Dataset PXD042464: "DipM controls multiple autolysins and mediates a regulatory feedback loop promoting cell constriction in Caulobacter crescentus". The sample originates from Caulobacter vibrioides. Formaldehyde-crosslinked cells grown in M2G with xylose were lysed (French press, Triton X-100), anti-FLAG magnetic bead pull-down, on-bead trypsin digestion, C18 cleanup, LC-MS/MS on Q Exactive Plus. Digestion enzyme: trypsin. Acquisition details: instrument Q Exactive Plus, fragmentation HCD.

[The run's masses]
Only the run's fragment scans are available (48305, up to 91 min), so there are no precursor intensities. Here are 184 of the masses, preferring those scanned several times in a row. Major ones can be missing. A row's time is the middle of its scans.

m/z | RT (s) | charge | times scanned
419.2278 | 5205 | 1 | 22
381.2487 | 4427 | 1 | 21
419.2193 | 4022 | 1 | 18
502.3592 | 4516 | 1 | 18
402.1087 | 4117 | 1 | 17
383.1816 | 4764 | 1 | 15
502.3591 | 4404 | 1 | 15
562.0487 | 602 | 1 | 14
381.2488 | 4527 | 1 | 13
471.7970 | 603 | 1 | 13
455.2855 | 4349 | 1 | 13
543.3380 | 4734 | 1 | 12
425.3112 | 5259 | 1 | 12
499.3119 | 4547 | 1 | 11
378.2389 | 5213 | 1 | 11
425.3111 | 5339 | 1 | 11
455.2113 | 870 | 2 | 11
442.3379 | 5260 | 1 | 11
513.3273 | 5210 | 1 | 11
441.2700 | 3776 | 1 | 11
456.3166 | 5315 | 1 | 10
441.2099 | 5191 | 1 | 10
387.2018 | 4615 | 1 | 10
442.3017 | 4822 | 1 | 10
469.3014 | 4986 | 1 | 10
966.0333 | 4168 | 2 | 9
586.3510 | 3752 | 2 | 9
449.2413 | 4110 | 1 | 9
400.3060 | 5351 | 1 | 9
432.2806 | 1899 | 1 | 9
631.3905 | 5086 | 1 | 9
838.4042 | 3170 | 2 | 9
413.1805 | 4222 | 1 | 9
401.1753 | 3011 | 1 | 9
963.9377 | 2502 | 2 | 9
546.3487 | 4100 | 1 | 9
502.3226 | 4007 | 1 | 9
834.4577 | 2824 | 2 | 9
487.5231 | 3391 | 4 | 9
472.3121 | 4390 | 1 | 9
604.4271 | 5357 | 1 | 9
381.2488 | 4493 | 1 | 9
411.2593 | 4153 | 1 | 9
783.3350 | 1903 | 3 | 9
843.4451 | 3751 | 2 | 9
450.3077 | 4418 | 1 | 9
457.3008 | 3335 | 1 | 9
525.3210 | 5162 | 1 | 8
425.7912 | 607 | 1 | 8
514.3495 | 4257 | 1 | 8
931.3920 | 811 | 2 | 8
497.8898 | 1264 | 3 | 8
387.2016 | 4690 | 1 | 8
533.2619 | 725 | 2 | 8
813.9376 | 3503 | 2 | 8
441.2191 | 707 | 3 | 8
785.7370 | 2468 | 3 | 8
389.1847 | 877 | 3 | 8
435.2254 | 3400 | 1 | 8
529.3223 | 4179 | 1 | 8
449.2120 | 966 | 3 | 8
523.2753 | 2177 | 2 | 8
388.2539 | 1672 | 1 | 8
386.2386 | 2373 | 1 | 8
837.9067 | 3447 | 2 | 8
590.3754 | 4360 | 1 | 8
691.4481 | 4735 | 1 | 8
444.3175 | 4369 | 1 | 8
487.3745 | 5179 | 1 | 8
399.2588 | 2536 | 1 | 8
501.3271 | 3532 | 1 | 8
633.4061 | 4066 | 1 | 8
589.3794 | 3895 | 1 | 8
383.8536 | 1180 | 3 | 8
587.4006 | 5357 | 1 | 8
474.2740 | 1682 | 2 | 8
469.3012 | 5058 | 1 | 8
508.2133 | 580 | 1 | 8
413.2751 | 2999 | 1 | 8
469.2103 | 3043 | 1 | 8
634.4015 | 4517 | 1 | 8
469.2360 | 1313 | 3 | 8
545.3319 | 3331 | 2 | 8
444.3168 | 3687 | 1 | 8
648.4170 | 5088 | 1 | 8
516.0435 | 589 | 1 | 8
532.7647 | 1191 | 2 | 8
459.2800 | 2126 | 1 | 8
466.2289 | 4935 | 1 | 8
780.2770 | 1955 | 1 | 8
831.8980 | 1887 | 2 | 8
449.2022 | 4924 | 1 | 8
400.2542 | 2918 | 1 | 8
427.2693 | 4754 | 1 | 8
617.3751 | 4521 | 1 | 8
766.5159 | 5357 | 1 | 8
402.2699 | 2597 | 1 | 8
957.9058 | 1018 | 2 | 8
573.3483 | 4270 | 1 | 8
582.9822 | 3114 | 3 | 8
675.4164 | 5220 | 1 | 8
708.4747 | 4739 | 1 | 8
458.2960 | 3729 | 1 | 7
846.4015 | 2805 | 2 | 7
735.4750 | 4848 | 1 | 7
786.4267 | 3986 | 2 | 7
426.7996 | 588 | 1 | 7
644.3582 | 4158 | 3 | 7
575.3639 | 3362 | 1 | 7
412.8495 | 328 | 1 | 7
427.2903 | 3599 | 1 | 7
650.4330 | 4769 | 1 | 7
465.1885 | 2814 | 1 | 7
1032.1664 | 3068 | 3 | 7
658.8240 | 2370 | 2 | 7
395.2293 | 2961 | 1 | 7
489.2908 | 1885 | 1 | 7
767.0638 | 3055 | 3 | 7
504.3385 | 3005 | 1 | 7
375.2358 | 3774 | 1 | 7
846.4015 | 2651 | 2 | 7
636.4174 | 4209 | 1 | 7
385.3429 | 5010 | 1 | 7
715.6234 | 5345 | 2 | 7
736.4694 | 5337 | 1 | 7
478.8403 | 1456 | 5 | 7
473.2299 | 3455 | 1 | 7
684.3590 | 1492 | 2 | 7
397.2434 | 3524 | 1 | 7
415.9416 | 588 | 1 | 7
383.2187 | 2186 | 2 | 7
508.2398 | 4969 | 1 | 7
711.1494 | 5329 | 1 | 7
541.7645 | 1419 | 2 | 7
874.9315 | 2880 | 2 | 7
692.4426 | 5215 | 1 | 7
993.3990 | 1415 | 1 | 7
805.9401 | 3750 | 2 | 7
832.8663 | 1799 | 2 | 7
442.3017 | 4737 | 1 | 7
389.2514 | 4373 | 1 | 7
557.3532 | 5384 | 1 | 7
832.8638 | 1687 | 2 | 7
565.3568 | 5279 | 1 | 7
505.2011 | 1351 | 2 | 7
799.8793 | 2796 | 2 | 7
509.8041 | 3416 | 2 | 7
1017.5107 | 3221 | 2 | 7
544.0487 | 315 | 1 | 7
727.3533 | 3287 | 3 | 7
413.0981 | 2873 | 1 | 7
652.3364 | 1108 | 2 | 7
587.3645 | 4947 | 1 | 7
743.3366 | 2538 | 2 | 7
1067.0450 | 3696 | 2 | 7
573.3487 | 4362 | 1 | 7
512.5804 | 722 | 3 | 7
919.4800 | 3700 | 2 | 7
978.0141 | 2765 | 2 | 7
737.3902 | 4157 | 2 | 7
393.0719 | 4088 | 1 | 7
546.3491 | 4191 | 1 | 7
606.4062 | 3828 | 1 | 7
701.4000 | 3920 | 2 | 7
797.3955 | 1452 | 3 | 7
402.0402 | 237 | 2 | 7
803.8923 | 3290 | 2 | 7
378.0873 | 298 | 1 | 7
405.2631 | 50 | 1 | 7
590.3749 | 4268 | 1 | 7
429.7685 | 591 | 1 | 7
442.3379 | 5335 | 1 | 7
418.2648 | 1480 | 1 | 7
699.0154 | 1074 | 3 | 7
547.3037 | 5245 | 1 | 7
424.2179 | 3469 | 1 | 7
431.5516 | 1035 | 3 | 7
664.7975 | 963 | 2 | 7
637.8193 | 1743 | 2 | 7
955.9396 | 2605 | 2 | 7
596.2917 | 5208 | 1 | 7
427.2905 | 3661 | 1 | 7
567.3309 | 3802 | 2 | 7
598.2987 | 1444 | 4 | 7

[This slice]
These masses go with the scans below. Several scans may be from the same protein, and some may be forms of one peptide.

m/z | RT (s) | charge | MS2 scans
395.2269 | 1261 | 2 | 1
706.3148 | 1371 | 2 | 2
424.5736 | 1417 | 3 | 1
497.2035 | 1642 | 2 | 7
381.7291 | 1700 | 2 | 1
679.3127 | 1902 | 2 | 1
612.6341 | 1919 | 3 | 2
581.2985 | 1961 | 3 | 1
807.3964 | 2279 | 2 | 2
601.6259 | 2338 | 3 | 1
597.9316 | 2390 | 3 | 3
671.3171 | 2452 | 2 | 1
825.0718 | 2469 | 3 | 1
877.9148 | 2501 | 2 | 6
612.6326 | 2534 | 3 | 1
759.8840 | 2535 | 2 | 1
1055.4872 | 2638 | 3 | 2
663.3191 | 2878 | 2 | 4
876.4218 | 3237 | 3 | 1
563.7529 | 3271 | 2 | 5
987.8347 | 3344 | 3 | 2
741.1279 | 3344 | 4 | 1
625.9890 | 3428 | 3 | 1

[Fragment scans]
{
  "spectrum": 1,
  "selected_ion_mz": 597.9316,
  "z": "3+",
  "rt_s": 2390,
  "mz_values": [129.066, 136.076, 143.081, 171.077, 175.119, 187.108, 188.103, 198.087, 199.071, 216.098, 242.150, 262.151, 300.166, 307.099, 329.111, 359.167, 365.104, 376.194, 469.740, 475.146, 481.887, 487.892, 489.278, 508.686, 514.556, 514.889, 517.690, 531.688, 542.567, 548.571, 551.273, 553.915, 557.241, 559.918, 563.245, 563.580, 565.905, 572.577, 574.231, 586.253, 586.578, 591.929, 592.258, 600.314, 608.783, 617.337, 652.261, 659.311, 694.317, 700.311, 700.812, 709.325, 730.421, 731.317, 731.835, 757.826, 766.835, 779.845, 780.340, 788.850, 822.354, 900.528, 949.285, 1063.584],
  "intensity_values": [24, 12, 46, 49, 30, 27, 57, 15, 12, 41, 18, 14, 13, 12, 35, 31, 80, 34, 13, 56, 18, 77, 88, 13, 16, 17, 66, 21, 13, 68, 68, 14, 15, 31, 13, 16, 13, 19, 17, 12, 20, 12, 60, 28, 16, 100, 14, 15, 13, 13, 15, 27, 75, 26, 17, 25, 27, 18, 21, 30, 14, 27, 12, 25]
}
Putative peptide: NTDGSTDYGILQINSR and a calcium ion in place of two protons (+37.947 Da), position not fixed by the fragments (good, 90%)
Source protein: Lysozyme C (LYZ, P00698, Gallus gallus), a common contaminant
Annotated peaks: imm. Y = 136.076, y1 = 175.119, a2 = 188.103, b2-H2O = 198.087, b2-NH3 = 199.071, b2 = 216.098, internal-LQ = 242.150, y2 = 262.151, y5-H2O++ = 300.166, y3-NH3 = 359.167, y3 = 376.194, y13+++ = 487.892, y4 = 489.278, y15+++ = 559.918, prec-H2O+++ = 591.929, prec-NH3+++ = 592.258, y5-NH3 = 600.314, y10++ = 608.783, y5 = 617.337, y11++ = 659.311, y12-NH3++ = 694.317, y6 = 730.421, y14-H2O++ = 779.845, y14-NH3++ = 780.340, y14++ = 788.850, y8 = 900.528, b9 = 949.285, y9 = 1063.584

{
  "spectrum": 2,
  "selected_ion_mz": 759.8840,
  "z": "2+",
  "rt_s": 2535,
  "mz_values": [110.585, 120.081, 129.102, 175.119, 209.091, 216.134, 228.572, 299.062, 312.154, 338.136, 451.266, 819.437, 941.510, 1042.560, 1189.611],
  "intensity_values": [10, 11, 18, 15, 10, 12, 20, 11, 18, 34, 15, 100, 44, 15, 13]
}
Putative peptide: (pyro)-QPEFSKPVGDYIR (good, 90%)
Source protein: Membrane-bound lytic murein transglycosylase B (CCNA_03431, A0A0H3CBK3)
Annotated peaks: imm. F = 120.081, y1 = 175.119, b2 = 209.091, internal-SK = 216.134, b3 = 338.136, y3 = 451.266, y7 = 819.437

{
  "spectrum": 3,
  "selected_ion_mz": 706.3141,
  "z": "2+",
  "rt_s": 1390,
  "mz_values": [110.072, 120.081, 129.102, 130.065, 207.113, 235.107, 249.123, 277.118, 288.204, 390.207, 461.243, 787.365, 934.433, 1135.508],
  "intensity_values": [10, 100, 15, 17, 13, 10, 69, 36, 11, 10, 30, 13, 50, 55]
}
Putative peptide: FESNFN(-nh3)TQATNR (speculative, 35%)
Source protein: Lysozyme C (LYZ, P00698, Gallus gallus), a common contaminant, if the peptide is right
Annotated peaks: imm. F = 120.081, a2 = 249.123, b2 = 277.118, y3 = 390.207, y4 = 461.243, y7 = 787.365, y8 = 934.433, y10 = 1135.508

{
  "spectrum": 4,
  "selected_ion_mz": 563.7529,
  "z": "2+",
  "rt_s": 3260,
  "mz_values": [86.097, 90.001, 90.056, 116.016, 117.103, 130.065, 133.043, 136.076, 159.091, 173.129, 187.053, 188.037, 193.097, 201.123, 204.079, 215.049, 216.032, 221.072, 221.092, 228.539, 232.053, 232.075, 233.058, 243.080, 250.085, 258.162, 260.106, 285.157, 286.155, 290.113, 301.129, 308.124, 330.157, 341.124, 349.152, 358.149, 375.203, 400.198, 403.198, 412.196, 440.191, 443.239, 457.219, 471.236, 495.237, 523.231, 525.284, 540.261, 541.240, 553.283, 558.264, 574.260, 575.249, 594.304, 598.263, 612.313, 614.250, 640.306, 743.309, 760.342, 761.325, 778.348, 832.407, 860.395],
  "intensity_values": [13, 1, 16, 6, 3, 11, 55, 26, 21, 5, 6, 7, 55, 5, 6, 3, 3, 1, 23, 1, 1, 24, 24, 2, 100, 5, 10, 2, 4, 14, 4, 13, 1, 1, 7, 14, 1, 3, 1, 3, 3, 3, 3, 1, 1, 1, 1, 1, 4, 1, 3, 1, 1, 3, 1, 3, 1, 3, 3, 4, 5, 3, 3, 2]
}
Putative peptide: GYSLGNWVC(cam)A (firm, 99%)
Source protein: Lysozyme C (LYZ, P00698, Gallus gallus), a common contaminant
Annotated peaks: imm. L/I = 86.097, y1 = 90.056, imm. C(cam) = 133.043, imm. Y = 136.076, imm. W = 159.091, internal-SL-CO = 173.129, a2 = 193.097, internal-SL = 201.123, b2 = 221.092, y2-H2O = 232.075, y2 = 250.085, internal-WV-CO = 258.162, internal-VC(cam) = 260.106, internal-LGN = 285.157, internal-WV = 286.155, b3-H2O = 290.113, internal-NW = 301.129, b3 = 308.124, y3 = 349.152, internal-GNW = 358.149, internal-NWV = 400.198, b4-H2O = 403.198, internal-GNWV = 457.219, internal-LGNW = 471.236, b6-H2O = 574.260, b6-NH3 = 575.249, b7-H2O = 760.342, b7-NH3 = 761.325, b7 = 778.348, b8-NH3 = 860.395

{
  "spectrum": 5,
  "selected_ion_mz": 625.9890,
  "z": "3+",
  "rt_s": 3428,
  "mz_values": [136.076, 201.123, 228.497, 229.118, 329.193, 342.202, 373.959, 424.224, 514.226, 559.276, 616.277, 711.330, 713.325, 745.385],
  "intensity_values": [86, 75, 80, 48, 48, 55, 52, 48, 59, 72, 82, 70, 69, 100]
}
Putative peptide: EVILPPGFDYSVTEGPR (good, 90%)
Source protein: Membrane-bound lytic murein transglycosylase B (CCNA_03431, A0A0H3CBK3)
Annotated peaks: imm. Y = 136.076, a2 = 201.123, b2 = 229.118, y3 = 329.193, b3 = 342.202, internal-PPGFD = 514.226, y5 = 559.276, y13++ = 711.330, y7 = 745.385

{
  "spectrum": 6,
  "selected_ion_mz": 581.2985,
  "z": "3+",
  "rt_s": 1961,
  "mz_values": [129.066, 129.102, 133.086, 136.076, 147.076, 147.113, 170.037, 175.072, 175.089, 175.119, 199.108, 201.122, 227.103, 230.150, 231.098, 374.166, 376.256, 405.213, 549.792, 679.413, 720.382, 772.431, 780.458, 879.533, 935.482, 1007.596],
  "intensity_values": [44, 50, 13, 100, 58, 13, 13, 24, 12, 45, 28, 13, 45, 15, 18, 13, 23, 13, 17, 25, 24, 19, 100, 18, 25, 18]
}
Putative peptide: SSQAMTEQVTGVFTKK (firm, 99%)
Source protein: Signal recognition particle receptor FtsY (ftsY, A0A0H3CEE0)
Annotated peaks: y1-H2O = 129.102, a2 = 147.076, y1 = 147.113, b2 = 175.072, internal-VT = 201.122, internal-TK = 230.150, internal-TE = 231.098, b4 = 374.166, y3 = 376.256, internal-TGVF = 405.213, y6 = 679.413, y13++ = 720.382, y7 = 780.458, y8 = 879.533, y9 = 1007.596

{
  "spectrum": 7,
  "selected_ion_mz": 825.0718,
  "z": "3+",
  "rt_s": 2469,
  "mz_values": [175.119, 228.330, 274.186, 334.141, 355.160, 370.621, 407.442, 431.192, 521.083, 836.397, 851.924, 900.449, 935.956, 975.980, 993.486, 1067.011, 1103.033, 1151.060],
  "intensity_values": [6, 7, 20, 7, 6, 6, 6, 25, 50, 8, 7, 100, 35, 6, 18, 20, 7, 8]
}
Putative peptide: TAPAFDAPGAETPDAERYPIEVR (good, 90%)
Source protein: ABC transporter ATP-binding protein (CCNA_02404, A0A0H3C8Z9)
Annotated peaks: y1 = 175.119, y2 = 274.186, internal-AFD = 334.141, internal-PGAE = 355.160, internal-PAFD = 431.192, y15++ = 851.924, y16++ = 900.449, y17++ = 935.956, y18++ = 993.486, y19++ = 1067.011, y21++ = 1151.060

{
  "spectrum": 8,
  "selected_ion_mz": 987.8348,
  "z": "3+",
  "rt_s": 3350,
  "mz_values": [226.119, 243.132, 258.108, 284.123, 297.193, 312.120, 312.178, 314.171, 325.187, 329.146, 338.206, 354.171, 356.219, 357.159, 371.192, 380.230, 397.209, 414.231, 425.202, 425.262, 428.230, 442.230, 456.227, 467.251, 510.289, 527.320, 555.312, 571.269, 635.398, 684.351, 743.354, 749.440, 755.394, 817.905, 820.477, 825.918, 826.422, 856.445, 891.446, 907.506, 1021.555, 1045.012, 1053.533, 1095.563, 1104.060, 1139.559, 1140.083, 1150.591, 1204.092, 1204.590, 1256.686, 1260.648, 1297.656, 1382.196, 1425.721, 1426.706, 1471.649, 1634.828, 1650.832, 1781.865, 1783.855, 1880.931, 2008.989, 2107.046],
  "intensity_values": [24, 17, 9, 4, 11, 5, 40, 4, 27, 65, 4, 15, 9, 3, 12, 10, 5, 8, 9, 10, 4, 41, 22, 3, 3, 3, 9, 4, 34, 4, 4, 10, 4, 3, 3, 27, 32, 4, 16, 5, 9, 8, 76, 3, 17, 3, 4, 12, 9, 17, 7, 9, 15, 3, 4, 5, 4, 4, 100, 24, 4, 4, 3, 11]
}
Putative peptide: AQELIEATPGAVMPQQFENSANPLIHR (firm, 99%)
Source protein: cysteine synthase (CCNA_03740, A0A0H3CE62)
Annotated peaks: internal-PQ = 226.119, internal-EL = 243.132, internal-QE = 258.108, b3-NH3 = 312.120, y2 = 312.178, internal-IEA = 314.171, internal-NPL = 325.187, b3 = 329.146, internal-ELI-H2O = 338.206, internal-ELI = 356.219, internal-MPQ = 357.159, internal-QEL = 371.192, a4 = 414.231, b4-NH3 = 425.202, y3 = 425.262, b4 = 442.230, internal-VMPQ = 456.227, a5 = 527.320, b5 = 555.312, y5 = 635.398, b6 = 684.351, y6 = 749.440, b7 = 755.394, y7 = 820.477, y14++ = 825.918, y14++ M+1 = 826.422, b8 = 856.445, y15++ = 891.446, y8 = 907.506, y9 = 1021.555, y19-NH3++ = 1045.012, y19++ = 1053.533, y20++ = 1104.060, y21++ = 1139.559, y10 = 1150.591, y22++ = 1204.092, y22++ M+1 = 1204.590, y23++ = 1260.648, y11 = 1297.656, y12 = 1425.721, y14 = 1650.832, y15 = 1781.865, y16 = 1880.931, y18 = 2008.989

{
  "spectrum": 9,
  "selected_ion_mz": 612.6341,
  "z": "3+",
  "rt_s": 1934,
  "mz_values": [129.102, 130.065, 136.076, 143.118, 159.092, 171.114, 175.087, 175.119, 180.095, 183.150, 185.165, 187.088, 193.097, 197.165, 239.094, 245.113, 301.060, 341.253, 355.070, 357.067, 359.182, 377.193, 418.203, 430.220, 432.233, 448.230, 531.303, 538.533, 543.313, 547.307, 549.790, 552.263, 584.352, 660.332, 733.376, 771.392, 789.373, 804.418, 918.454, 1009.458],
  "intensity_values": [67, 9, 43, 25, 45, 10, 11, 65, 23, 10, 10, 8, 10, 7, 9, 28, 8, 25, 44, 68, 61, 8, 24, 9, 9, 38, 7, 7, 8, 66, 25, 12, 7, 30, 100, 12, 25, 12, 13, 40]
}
Putative peptide: KIVSDGNGM(ox)NAWVAW(ox)R (fair, 75%)
Source protein: Lysozyme C (LYZ, P00698, Gallus gallus), a common contaminant, if the peptide is right
Annotated peaks: imm. W = 159.092, y1 = 175.119, b3 = 341.253, y2-H2O = 359.182, y2 = 377.193, y3-H2O = 430.220, y3 = 448.230, b5 = 543.313, y4 = 547.307, b11++ = 552.263, y5 = 733.376, b8 = 771.392, y6 = 804.418, y7 = 918.454

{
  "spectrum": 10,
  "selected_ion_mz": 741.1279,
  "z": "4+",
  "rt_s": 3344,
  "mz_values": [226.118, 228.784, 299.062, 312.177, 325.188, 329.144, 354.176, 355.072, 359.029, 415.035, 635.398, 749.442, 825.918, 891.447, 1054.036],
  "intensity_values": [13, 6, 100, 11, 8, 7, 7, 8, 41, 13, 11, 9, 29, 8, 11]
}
The same neutral mass as scan 8, in a different charge state and at about the same time. The peaks in common include scan 8's b3, y2, y5, y6, y14++ and y15++.
Putative peptide: AQELIEATPGAVMPQQFENSANPLIHR (tentative, 60%)
Source protein: cysteine synthase (CCNA_03740, A0A0H3CE62), if the peptide is right
Annotated peaks: internal-PGA = 226.118, y2 = 312.177, internal-NPL = 325.188, b3 = 329.144, internal-PQQ = 354.176, y5 = 635.398, y6 = 749.442, y14++ = 825.918, y15++ = 891.447

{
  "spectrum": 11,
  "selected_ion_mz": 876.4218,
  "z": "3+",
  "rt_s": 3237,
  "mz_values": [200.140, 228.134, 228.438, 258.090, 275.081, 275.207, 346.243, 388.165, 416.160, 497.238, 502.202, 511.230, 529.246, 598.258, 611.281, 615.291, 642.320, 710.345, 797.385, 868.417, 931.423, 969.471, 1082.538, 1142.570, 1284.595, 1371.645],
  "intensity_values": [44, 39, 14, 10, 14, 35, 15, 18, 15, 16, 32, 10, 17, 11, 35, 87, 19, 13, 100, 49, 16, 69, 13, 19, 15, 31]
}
Putative peptide: NLC(cam)NIPC(cam)SALLSSDITASVNC(triox)AKK (tentative, 55%)
Source protein: Lysozyme C (LYZ, P00698, Gallus gallus), a common contaminant, if the peptide is right
Annotated peaks: a2 = 200.140, b2 = 228.134, internal-PC(cam) = 258.090, internal-C(cam)N = 275.081, y2 = 275.207, y3 = 346.243, b3 = 388.165, internal-PC(cam)SA = 416.160, y4 = 497.238, b4 = 502.202, internal-PC(cam)SAL = 529.246, b5-NH3 = 598.258, y5 = 611.281, b5 = 615.291, y6 = 710.345, y7 = 797.385, y8 = 868.417, y9 = 969.471, y10 = 1082.538, y12 = 1284.595, y13 = 1371.645

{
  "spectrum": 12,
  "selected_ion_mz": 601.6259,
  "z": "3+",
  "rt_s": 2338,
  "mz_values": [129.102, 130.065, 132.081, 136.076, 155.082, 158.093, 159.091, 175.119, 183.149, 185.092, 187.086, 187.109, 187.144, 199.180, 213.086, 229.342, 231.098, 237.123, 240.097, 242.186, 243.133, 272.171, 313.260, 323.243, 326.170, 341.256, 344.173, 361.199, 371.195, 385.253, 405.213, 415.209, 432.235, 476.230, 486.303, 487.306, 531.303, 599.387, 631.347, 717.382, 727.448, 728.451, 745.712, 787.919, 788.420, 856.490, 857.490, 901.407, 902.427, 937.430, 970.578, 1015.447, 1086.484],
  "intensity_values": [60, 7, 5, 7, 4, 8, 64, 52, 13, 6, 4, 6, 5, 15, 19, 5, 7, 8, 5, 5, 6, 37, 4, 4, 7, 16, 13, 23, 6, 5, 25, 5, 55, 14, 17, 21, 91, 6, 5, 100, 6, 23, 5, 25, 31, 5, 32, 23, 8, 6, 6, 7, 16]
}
Putative peptide: KIVSDGN(-nh3)GM(ox)NAWVAWR (tentative, 60%) / KIVSDGNGM(ox)N(-nh3)AWVAWR (speculative, 10%)
Same sequence; the site is what is uncertain.
Source protein: Lysozyme C (LYZ, P00698, Gallus gallus), a common contaminant, if the peptide is right
Annotated peaks (first sequence): y1-NH3 = 158.093, imm. W = 159.091, y1 = 175.119, internal-VS = 187.109, b2 = 242.186, a3 = 313.260, b3-H2O = 323.243, b3 = 341.256, y2-NH3 = 344.173, y2 = 361.199, y3-NH3 = 415.209, y3 = 432.235, y4 = 531.303, y5 = 717.382, y6 = 788.420, b9 = 901.407, b10 = 1015.447, b11 = 1086.484

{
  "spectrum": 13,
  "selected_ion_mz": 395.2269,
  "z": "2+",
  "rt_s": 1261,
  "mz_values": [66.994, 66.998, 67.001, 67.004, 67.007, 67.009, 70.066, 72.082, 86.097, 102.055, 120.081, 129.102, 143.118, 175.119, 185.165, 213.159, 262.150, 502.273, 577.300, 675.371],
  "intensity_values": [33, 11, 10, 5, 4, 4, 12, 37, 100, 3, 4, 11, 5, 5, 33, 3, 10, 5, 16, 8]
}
Putative peptide: VISLDSR (fair, 80%)
Source protein: Membrane-bound lytic murein transglycosylase B (CCNA_03431, A0A0H3CBK3), if the peptide is right
Annotated peaks: imm. V = 72.082, imm. L/I = 86.097, y1 = 175.119, a2 = 185.165, b2 = 213.159, y2 = 262.150, y5 = 577.300

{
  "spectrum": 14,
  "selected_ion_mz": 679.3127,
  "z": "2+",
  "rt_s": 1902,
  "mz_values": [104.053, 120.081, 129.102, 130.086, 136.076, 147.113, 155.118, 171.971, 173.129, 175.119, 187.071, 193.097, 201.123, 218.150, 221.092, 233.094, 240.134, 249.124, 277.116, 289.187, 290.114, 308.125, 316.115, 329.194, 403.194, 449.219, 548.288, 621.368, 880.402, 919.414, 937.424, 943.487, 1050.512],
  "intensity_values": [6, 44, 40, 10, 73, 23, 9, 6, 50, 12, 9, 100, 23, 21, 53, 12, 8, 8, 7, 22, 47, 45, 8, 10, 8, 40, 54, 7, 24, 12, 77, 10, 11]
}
Putative peptide: GYSLGNW(diox)VC(cam)AAK (good, 90%)
Source protein: Lysozyme C (LYZ, P00698, Gallus gallus), a common contaminant
Annotated peaks: y1-H2O = 129.102, y1-NH3 = 130.086, imm. Y = 136.076, y1 = 147.113, a2 = 193.097, y2-NH3 = 201.123, y2 = 218.150, b2 = 221.092, y3 = 289.187, b3-H2O = 290.114, b3 = 308.125, b4-H2O = 403.194, y4 = 449.219, y5 = 548.288, y7 = 880.402, y8 = 937.424, y9 = 1050.512

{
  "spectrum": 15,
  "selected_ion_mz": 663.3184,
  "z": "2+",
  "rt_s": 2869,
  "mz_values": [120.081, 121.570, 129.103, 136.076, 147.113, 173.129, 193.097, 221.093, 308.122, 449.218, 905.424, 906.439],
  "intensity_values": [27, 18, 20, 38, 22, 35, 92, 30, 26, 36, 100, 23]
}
Against scan 14, this peptide measures about 31.99 Da lighter. The peaks in common include that scan's b2, b3, y1 and y4. Moved by the same mass: that scan's y8 to 905.424.
Putative peptide: GYSLGNWVC(cam)AAK (good, 90%)
Source protein: Lysozyme C (LYZ, P00698, Gallus gallus), a common contaminant
Annotated peaks: y1-H2O = 129.103, imm. Y = 136.076, y1 = 147.113, a2 = 193.097, b2 = 221.093, b3 = 308.122, y4 = 449.218, y8 = 905.424

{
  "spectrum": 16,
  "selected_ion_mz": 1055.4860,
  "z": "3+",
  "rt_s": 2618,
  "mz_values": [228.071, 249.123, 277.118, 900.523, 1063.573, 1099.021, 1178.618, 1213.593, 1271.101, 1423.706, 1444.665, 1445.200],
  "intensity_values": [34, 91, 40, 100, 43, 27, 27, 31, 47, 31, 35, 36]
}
Putative peptide: FESNFNTQATNRN(deam)TDGSTDYGILQINSR (tentative, 45%) / FESNFNTQATN(deam)RNTDGSTDYGILQINSR (tentative, 40%)
Same sequence; the site is what is uncertain.
Source protein: Lysozyme C (LYZ, P00698, Gallus gallus), a common contaminant
Annotated peaks (first sequence): a2 = 249.123, b2 = 277.118, y8 = 900.523, y9 = 1063.573, y20++ = 1099.021, y10 = 1178.618, y22++ = 1213.593, y13 = 1423.706, y26++ = 1444.665

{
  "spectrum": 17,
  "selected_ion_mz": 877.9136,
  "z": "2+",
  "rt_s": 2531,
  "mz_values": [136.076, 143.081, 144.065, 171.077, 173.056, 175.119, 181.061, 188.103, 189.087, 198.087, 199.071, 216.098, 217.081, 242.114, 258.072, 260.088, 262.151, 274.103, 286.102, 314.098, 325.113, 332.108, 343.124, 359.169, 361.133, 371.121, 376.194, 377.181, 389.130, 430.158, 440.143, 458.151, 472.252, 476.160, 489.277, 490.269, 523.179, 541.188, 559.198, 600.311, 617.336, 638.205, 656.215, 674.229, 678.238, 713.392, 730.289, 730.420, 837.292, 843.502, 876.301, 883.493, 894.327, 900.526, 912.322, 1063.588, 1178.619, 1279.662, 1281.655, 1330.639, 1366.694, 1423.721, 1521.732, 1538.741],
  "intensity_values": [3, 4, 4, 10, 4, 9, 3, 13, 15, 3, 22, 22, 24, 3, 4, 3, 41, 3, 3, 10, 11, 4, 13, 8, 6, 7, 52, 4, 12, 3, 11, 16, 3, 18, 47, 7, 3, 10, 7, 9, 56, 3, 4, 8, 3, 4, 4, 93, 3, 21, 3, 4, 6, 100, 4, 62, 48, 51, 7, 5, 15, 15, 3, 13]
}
Against scan 1, this peptide measures about 36.96 Da lighter. The peaks in common include that scan's y1, y2, y3, y4, y5, y6, y8 and y9. Moved by the same mass: that scan's b9 to 912.322.
Putative peptide: N(deam)TDGSTDYGILQINSR (firm, 99%)
Source protein: Lysozyme C (LYZ, P00698, Gallus gallus), a common contaminant
Annotated peaks: imm. Y = 136.076, internal-DG = 173.056, y1 = 175.119, a2 = 189.087, b2-H2O = 199.071, b2 = 217.081, internal-DGS = 260.088, y2 = 262.151, internal-TDG = 274.103, b3-H2O = 314.098, b3 = 332.108, y3-NH3 = 359.169, a4 = 361.133, b4-H2O = 371.121, y3 = 376.194, b4 = 389.130, b5-H2O = 458.151, y4-NH3 = 472.252, b5 = 476.160, y4 = 489.277, b6-H2O = 559.198, y5-NH3 = 600.311, y5 = 617.336, b7-H2O = 674.229, y6-NH3 = 713.392, y6 = 730.420, b8-H2O = 837.292, y7 = 843.502, y8-NH3 = 883.493, y8 = 900.526, b9 = 912.322, y9 = 1063.588, y10 = 1178.619, y11 = 1279.662, y12 = 1366.694, y13 = 1423.721, y14 = 1538.741

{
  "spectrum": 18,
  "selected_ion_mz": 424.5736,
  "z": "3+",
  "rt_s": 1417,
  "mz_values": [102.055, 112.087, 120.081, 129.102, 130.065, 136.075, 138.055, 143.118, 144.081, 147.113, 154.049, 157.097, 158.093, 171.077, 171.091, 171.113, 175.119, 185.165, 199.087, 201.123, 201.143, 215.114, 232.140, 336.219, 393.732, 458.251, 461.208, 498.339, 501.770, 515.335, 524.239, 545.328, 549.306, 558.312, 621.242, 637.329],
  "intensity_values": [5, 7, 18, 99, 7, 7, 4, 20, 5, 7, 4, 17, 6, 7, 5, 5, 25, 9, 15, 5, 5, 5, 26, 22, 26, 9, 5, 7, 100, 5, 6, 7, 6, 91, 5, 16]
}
Putative peptide: GVISEDRVAIGR (firm, 99%)
Source protein: Membrane-bound lytic murein transglycosylase B (CCNA_03431, A0A0H3CBK3)
Annotated peaks: imm. E = 102.055, imm. R-NH3 = 112.087, a2 = 129.102, internal-VA-CO = 143.118, b2 = 157.097, y1-NH3 = 158.093, internal-VA = 171.113, y1 = 175.119, internal-IS = 201.123, y2-NH3 = 215.114, y2 = 232.140, y6++ = 336.219, y7++ = 393.732, y8++ = 458.251, y9++ = 501.770, y5 = 515.335, b11++ = 549.306, y10++ = 558.312

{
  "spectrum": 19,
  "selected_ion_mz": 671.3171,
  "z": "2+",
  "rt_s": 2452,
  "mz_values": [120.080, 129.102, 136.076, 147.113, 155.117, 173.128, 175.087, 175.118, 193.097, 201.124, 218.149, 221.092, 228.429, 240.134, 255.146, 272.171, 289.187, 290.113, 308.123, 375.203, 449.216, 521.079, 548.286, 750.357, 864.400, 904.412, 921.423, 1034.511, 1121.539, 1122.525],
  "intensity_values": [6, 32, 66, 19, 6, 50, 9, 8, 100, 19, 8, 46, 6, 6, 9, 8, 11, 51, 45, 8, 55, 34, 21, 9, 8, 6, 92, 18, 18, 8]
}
Against scan 15, this peptide measures about 16.00 Da heavier. The peaks in common include scan 15's b2, b3, y1 and y4. Moved by the same mass: that scan's y8 to 921.423.
Putative peptide: GYSLGNW(ox)VC(cam)AAK (good, 90%)
Source protein: Lysozyme C (LYZ, P00698, Gallus gallus), a common contaminant
Annotated peaks: y1-H2O = 129.102, imm. Y = 136.076, y1 = 147.113, a2 = 193.097, y2-NH3 = 201.124, y2 = 218.149, b2 = 221.092, y3 = 289.187, b3-H2O = 290.113, b3 = 308.123, y4 = 449.216, y5 = 548.286, y6 = 750.357, y7 = 864.400, y8 = 921.423, y9 = 1034.511, y10 = 1121.539

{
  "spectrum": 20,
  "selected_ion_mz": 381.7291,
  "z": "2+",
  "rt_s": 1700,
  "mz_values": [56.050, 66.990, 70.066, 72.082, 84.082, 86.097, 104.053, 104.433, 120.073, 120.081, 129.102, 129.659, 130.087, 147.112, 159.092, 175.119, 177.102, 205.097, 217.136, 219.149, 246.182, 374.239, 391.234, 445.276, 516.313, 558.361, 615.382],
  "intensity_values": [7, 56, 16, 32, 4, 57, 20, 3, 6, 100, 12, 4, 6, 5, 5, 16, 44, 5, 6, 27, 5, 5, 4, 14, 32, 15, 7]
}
Putative peptide: GFLAGAVK (firm, 99%)
Source protein: Aldo/keto reductase family protein (CCNA_03097, A0A0H3CCD3)
Annotated peaks: imm. V = 72.082, imm. K-NH3 = 84.082, imm. L/I = 86.097, imm. F = 120.081, y1-H2O = 129.102, y1-NH3 = 130.087, y1 = 147.112, a2 = 177.102, b2 = 205.097, y2 = 246.182, y4 = 374.239, y5 = 445.276, y6 = 558.361

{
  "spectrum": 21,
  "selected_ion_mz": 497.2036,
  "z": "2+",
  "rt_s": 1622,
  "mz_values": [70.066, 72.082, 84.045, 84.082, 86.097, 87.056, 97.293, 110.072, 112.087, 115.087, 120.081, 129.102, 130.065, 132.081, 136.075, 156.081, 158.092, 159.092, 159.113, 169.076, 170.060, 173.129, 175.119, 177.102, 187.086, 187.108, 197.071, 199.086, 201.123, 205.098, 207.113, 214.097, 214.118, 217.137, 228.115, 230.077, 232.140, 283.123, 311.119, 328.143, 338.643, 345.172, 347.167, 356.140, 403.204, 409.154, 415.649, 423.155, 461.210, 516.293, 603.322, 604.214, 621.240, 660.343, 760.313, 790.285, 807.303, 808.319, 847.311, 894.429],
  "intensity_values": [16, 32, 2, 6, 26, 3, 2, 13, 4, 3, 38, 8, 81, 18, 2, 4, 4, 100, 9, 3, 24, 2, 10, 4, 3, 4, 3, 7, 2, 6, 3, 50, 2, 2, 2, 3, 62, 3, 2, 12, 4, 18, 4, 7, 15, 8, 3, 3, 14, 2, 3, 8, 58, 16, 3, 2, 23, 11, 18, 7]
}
Putative peptide: WWC(cam)NDGR (firm, 99%)
Source protein: Lysozyme C (LYZ, P00698, Gallus gallus), a common contaminant
Annotated peaks: imm. N = 87.056, imm. R-NH3 = 112.087, y1-NH3 = 158.092, imm. W = 159.092, y1 = 175.119, y2 = 232.140, a2 = 345.172, y3 = 347.167, y4 = 461.210, y5-NH3 = 604.214, y5 = 621.240

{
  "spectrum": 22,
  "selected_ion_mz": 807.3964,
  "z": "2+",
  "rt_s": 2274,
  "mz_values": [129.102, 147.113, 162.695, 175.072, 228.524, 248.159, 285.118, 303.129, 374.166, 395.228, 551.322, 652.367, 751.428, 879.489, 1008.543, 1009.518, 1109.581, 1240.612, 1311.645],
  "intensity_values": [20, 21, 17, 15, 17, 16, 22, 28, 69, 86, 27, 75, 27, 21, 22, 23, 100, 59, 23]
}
Relative to scan 6, the neutral mass is about 128.10 Da lighter. The peaks in common include that scan's b2, b4 and y1. Shifted by that mass: scan 6's y3 to 248.159 (y2 here), y6 to 551.322 (y5 here), y7 to 652.367 (y6 here), y8 to 751.428 (y7 here), y9 to 879.489 (y8 here).
Putative peptide: SSQAMTEQVTGVFTK (firm, 99%)
Source protein: Signal recognition particle receptor FtsY (ftsY, A0A0H3CEE0)
Annotated peaks: y1-H2O = 129.102, y1 = 147.113, b2 = 175.072, y2 = 248.159, b3-H2O = 285.118, b3 = 303.129, b4 = 374.166, y3 = 395.228, y5 = 551.322, y6 = 652.367, y7 = 751.428, y8 = 879.489, y9 = 1008.543, y10 = 1109.581, y11 = 1240.612, y12 = 1311.645

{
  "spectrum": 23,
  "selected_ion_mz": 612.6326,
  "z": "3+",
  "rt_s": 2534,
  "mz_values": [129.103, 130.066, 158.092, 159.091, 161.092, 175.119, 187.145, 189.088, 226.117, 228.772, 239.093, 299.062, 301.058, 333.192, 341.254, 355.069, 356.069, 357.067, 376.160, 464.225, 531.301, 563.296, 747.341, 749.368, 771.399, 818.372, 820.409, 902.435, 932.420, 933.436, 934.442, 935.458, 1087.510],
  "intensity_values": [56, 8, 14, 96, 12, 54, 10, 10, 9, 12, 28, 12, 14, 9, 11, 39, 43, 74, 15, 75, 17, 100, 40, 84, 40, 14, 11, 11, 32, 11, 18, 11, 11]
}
Putative peptide: KIVSDGNGMNAWVAW(diox)R (good, 90%)
Source protein: Lysozyme C (LYZ, P00698, Gallus gallus), a common contaminant
Annotated peaks: y1-NH3 = 158.092, imm. W = 159.091, y1 = 175.119, b3 = 341.254, y2-NH3 = 376.160, y3 = 464.225, y4 = 563.296, y5 = 749.368, b8 = 771.399, y6 = 820.409, b9 = 902.435, y7 = 934.442, b11 = 1087.510

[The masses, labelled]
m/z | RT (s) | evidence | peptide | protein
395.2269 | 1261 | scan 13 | VISLDSR (uncertain) | Membrane-bound lytic murein transglycosylase B (A0A0H3CBK3), if the peptide is right
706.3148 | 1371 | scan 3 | FESNFN(-nh3)TQATNR (only a guess) | LYZ of Gallus gallus, a contaminant, if the peptide is right
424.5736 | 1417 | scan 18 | GVISEDRVAIGR | Membrane-bound lytic murein transglycosylase B (A0A0H3CBK3)
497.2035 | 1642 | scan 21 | WWC(cam)NDGR | LYZ of Gallus gallus, a contaminant
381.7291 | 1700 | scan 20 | GFLAGAVK | Aldo/keto reductase family protein (A0A0H3CCD3)
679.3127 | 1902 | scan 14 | GYSLGNW(diox)VC(cam)AAK | LYZ of Gallus gallus, a contaminant
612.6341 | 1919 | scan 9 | KIVSDGNGM(ox)NAWVAW(ox)R (uncertain) | LYZ of Gallus gallus, a contaminant, if the peptide is right
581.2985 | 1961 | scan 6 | SSQAMTEQVTGVFTKK | ftsY
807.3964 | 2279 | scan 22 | SSQAMTEQVTGVFTK | ftsY
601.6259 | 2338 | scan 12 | KIVSDGN(-nh3)GM(ox)NAWVAWR (uncertain) | LYZ of Gallus gallus, a contaminant, if the peptide is right
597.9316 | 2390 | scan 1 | NTDGSTDYGILQINSR and a calcium ion in place of two protons (+37.947 Da), position not fixed by the fragments | LYZ of Gallus gallus, a contaminant
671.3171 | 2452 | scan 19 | GYSLGNW(ox)VC(cam)AAK | LYZ of Gallus gallus, a contaminant
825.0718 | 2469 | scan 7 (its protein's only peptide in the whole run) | TAPAFDAPGAETPDAERYPIEVR | ABC transporter ATP-binding protein (A0A0H3C8Z9) (rests on one peptide)
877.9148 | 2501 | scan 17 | N(deam)TDGSTDYGILQINSR | LYZ of Gallus gallus, a contaminant
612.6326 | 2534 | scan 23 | KIVSDGNGMNAWVAW(diox)R | LYZ of Gallus gallus, a contaminant
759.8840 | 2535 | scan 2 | (pyro)-QPEFSKPVGDYIR | Membrane-bound lytic murein transglycosylase B (A0A0H3CBK3)
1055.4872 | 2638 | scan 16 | FESNFNTQATNRN(deam)TDGSTDYGILQINSR (site uncertain) | LYZ of Gallus gallus, a contaminant
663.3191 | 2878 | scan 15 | GYSLGNWVC(cam)AAK | LYZ of Gallus gallus, a contaminant
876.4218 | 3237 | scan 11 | NLC(cam)NIPC(cam)SALLSSDITASVNC(triox)AKK (uncertain) | LYZ of Gallus gallus, a contaminant, if the peptide is right
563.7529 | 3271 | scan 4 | GYSLGNWVC(cam)A | LYZ of Gallus gallus, a contaminant
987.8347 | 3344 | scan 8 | AQELIEATPGAVMPQQFENSANPLIHR | cysteine synthase (A0A0H3CE62)
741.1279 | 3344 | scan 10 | AQELIEATPGAVMPQQFENSANPLIHR (uncertain) | cysteine synthase (A0A0H3CE62), if the peptide is right
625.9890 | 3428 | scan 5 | EVILPPGFDYSVTEGPR | Membrane-bound lytic murein transglycosylase B (A0A0H3CBK3)

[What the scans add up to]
- Scans 1, 4, 14, 15, 16, 17, 19, 21 and 23: 6 peptides of Lysozyme C (LYZ, P00698, Gallus gallus), a common contaminant. These scans cover residues 40-86 and 115-130 of its 147 residues. Scans 3, 9, 11 and 12 may belong here too.
- Scans 2, 5 and 18: 3 peptides of Membrane-bound lytic murein transglycosylase B (CCNA_03431, A0A0H3CBK3). These scans cover residues 100-124 and 266-282 of its 433 residues. Scan 13 may belong here too.
- Scans 6 and 22: 2 peptides of Signal recognition particle receptor FtsY (ftsY, A0A0H3CEE0). These scans cover residues 22-37 of its 313 residues.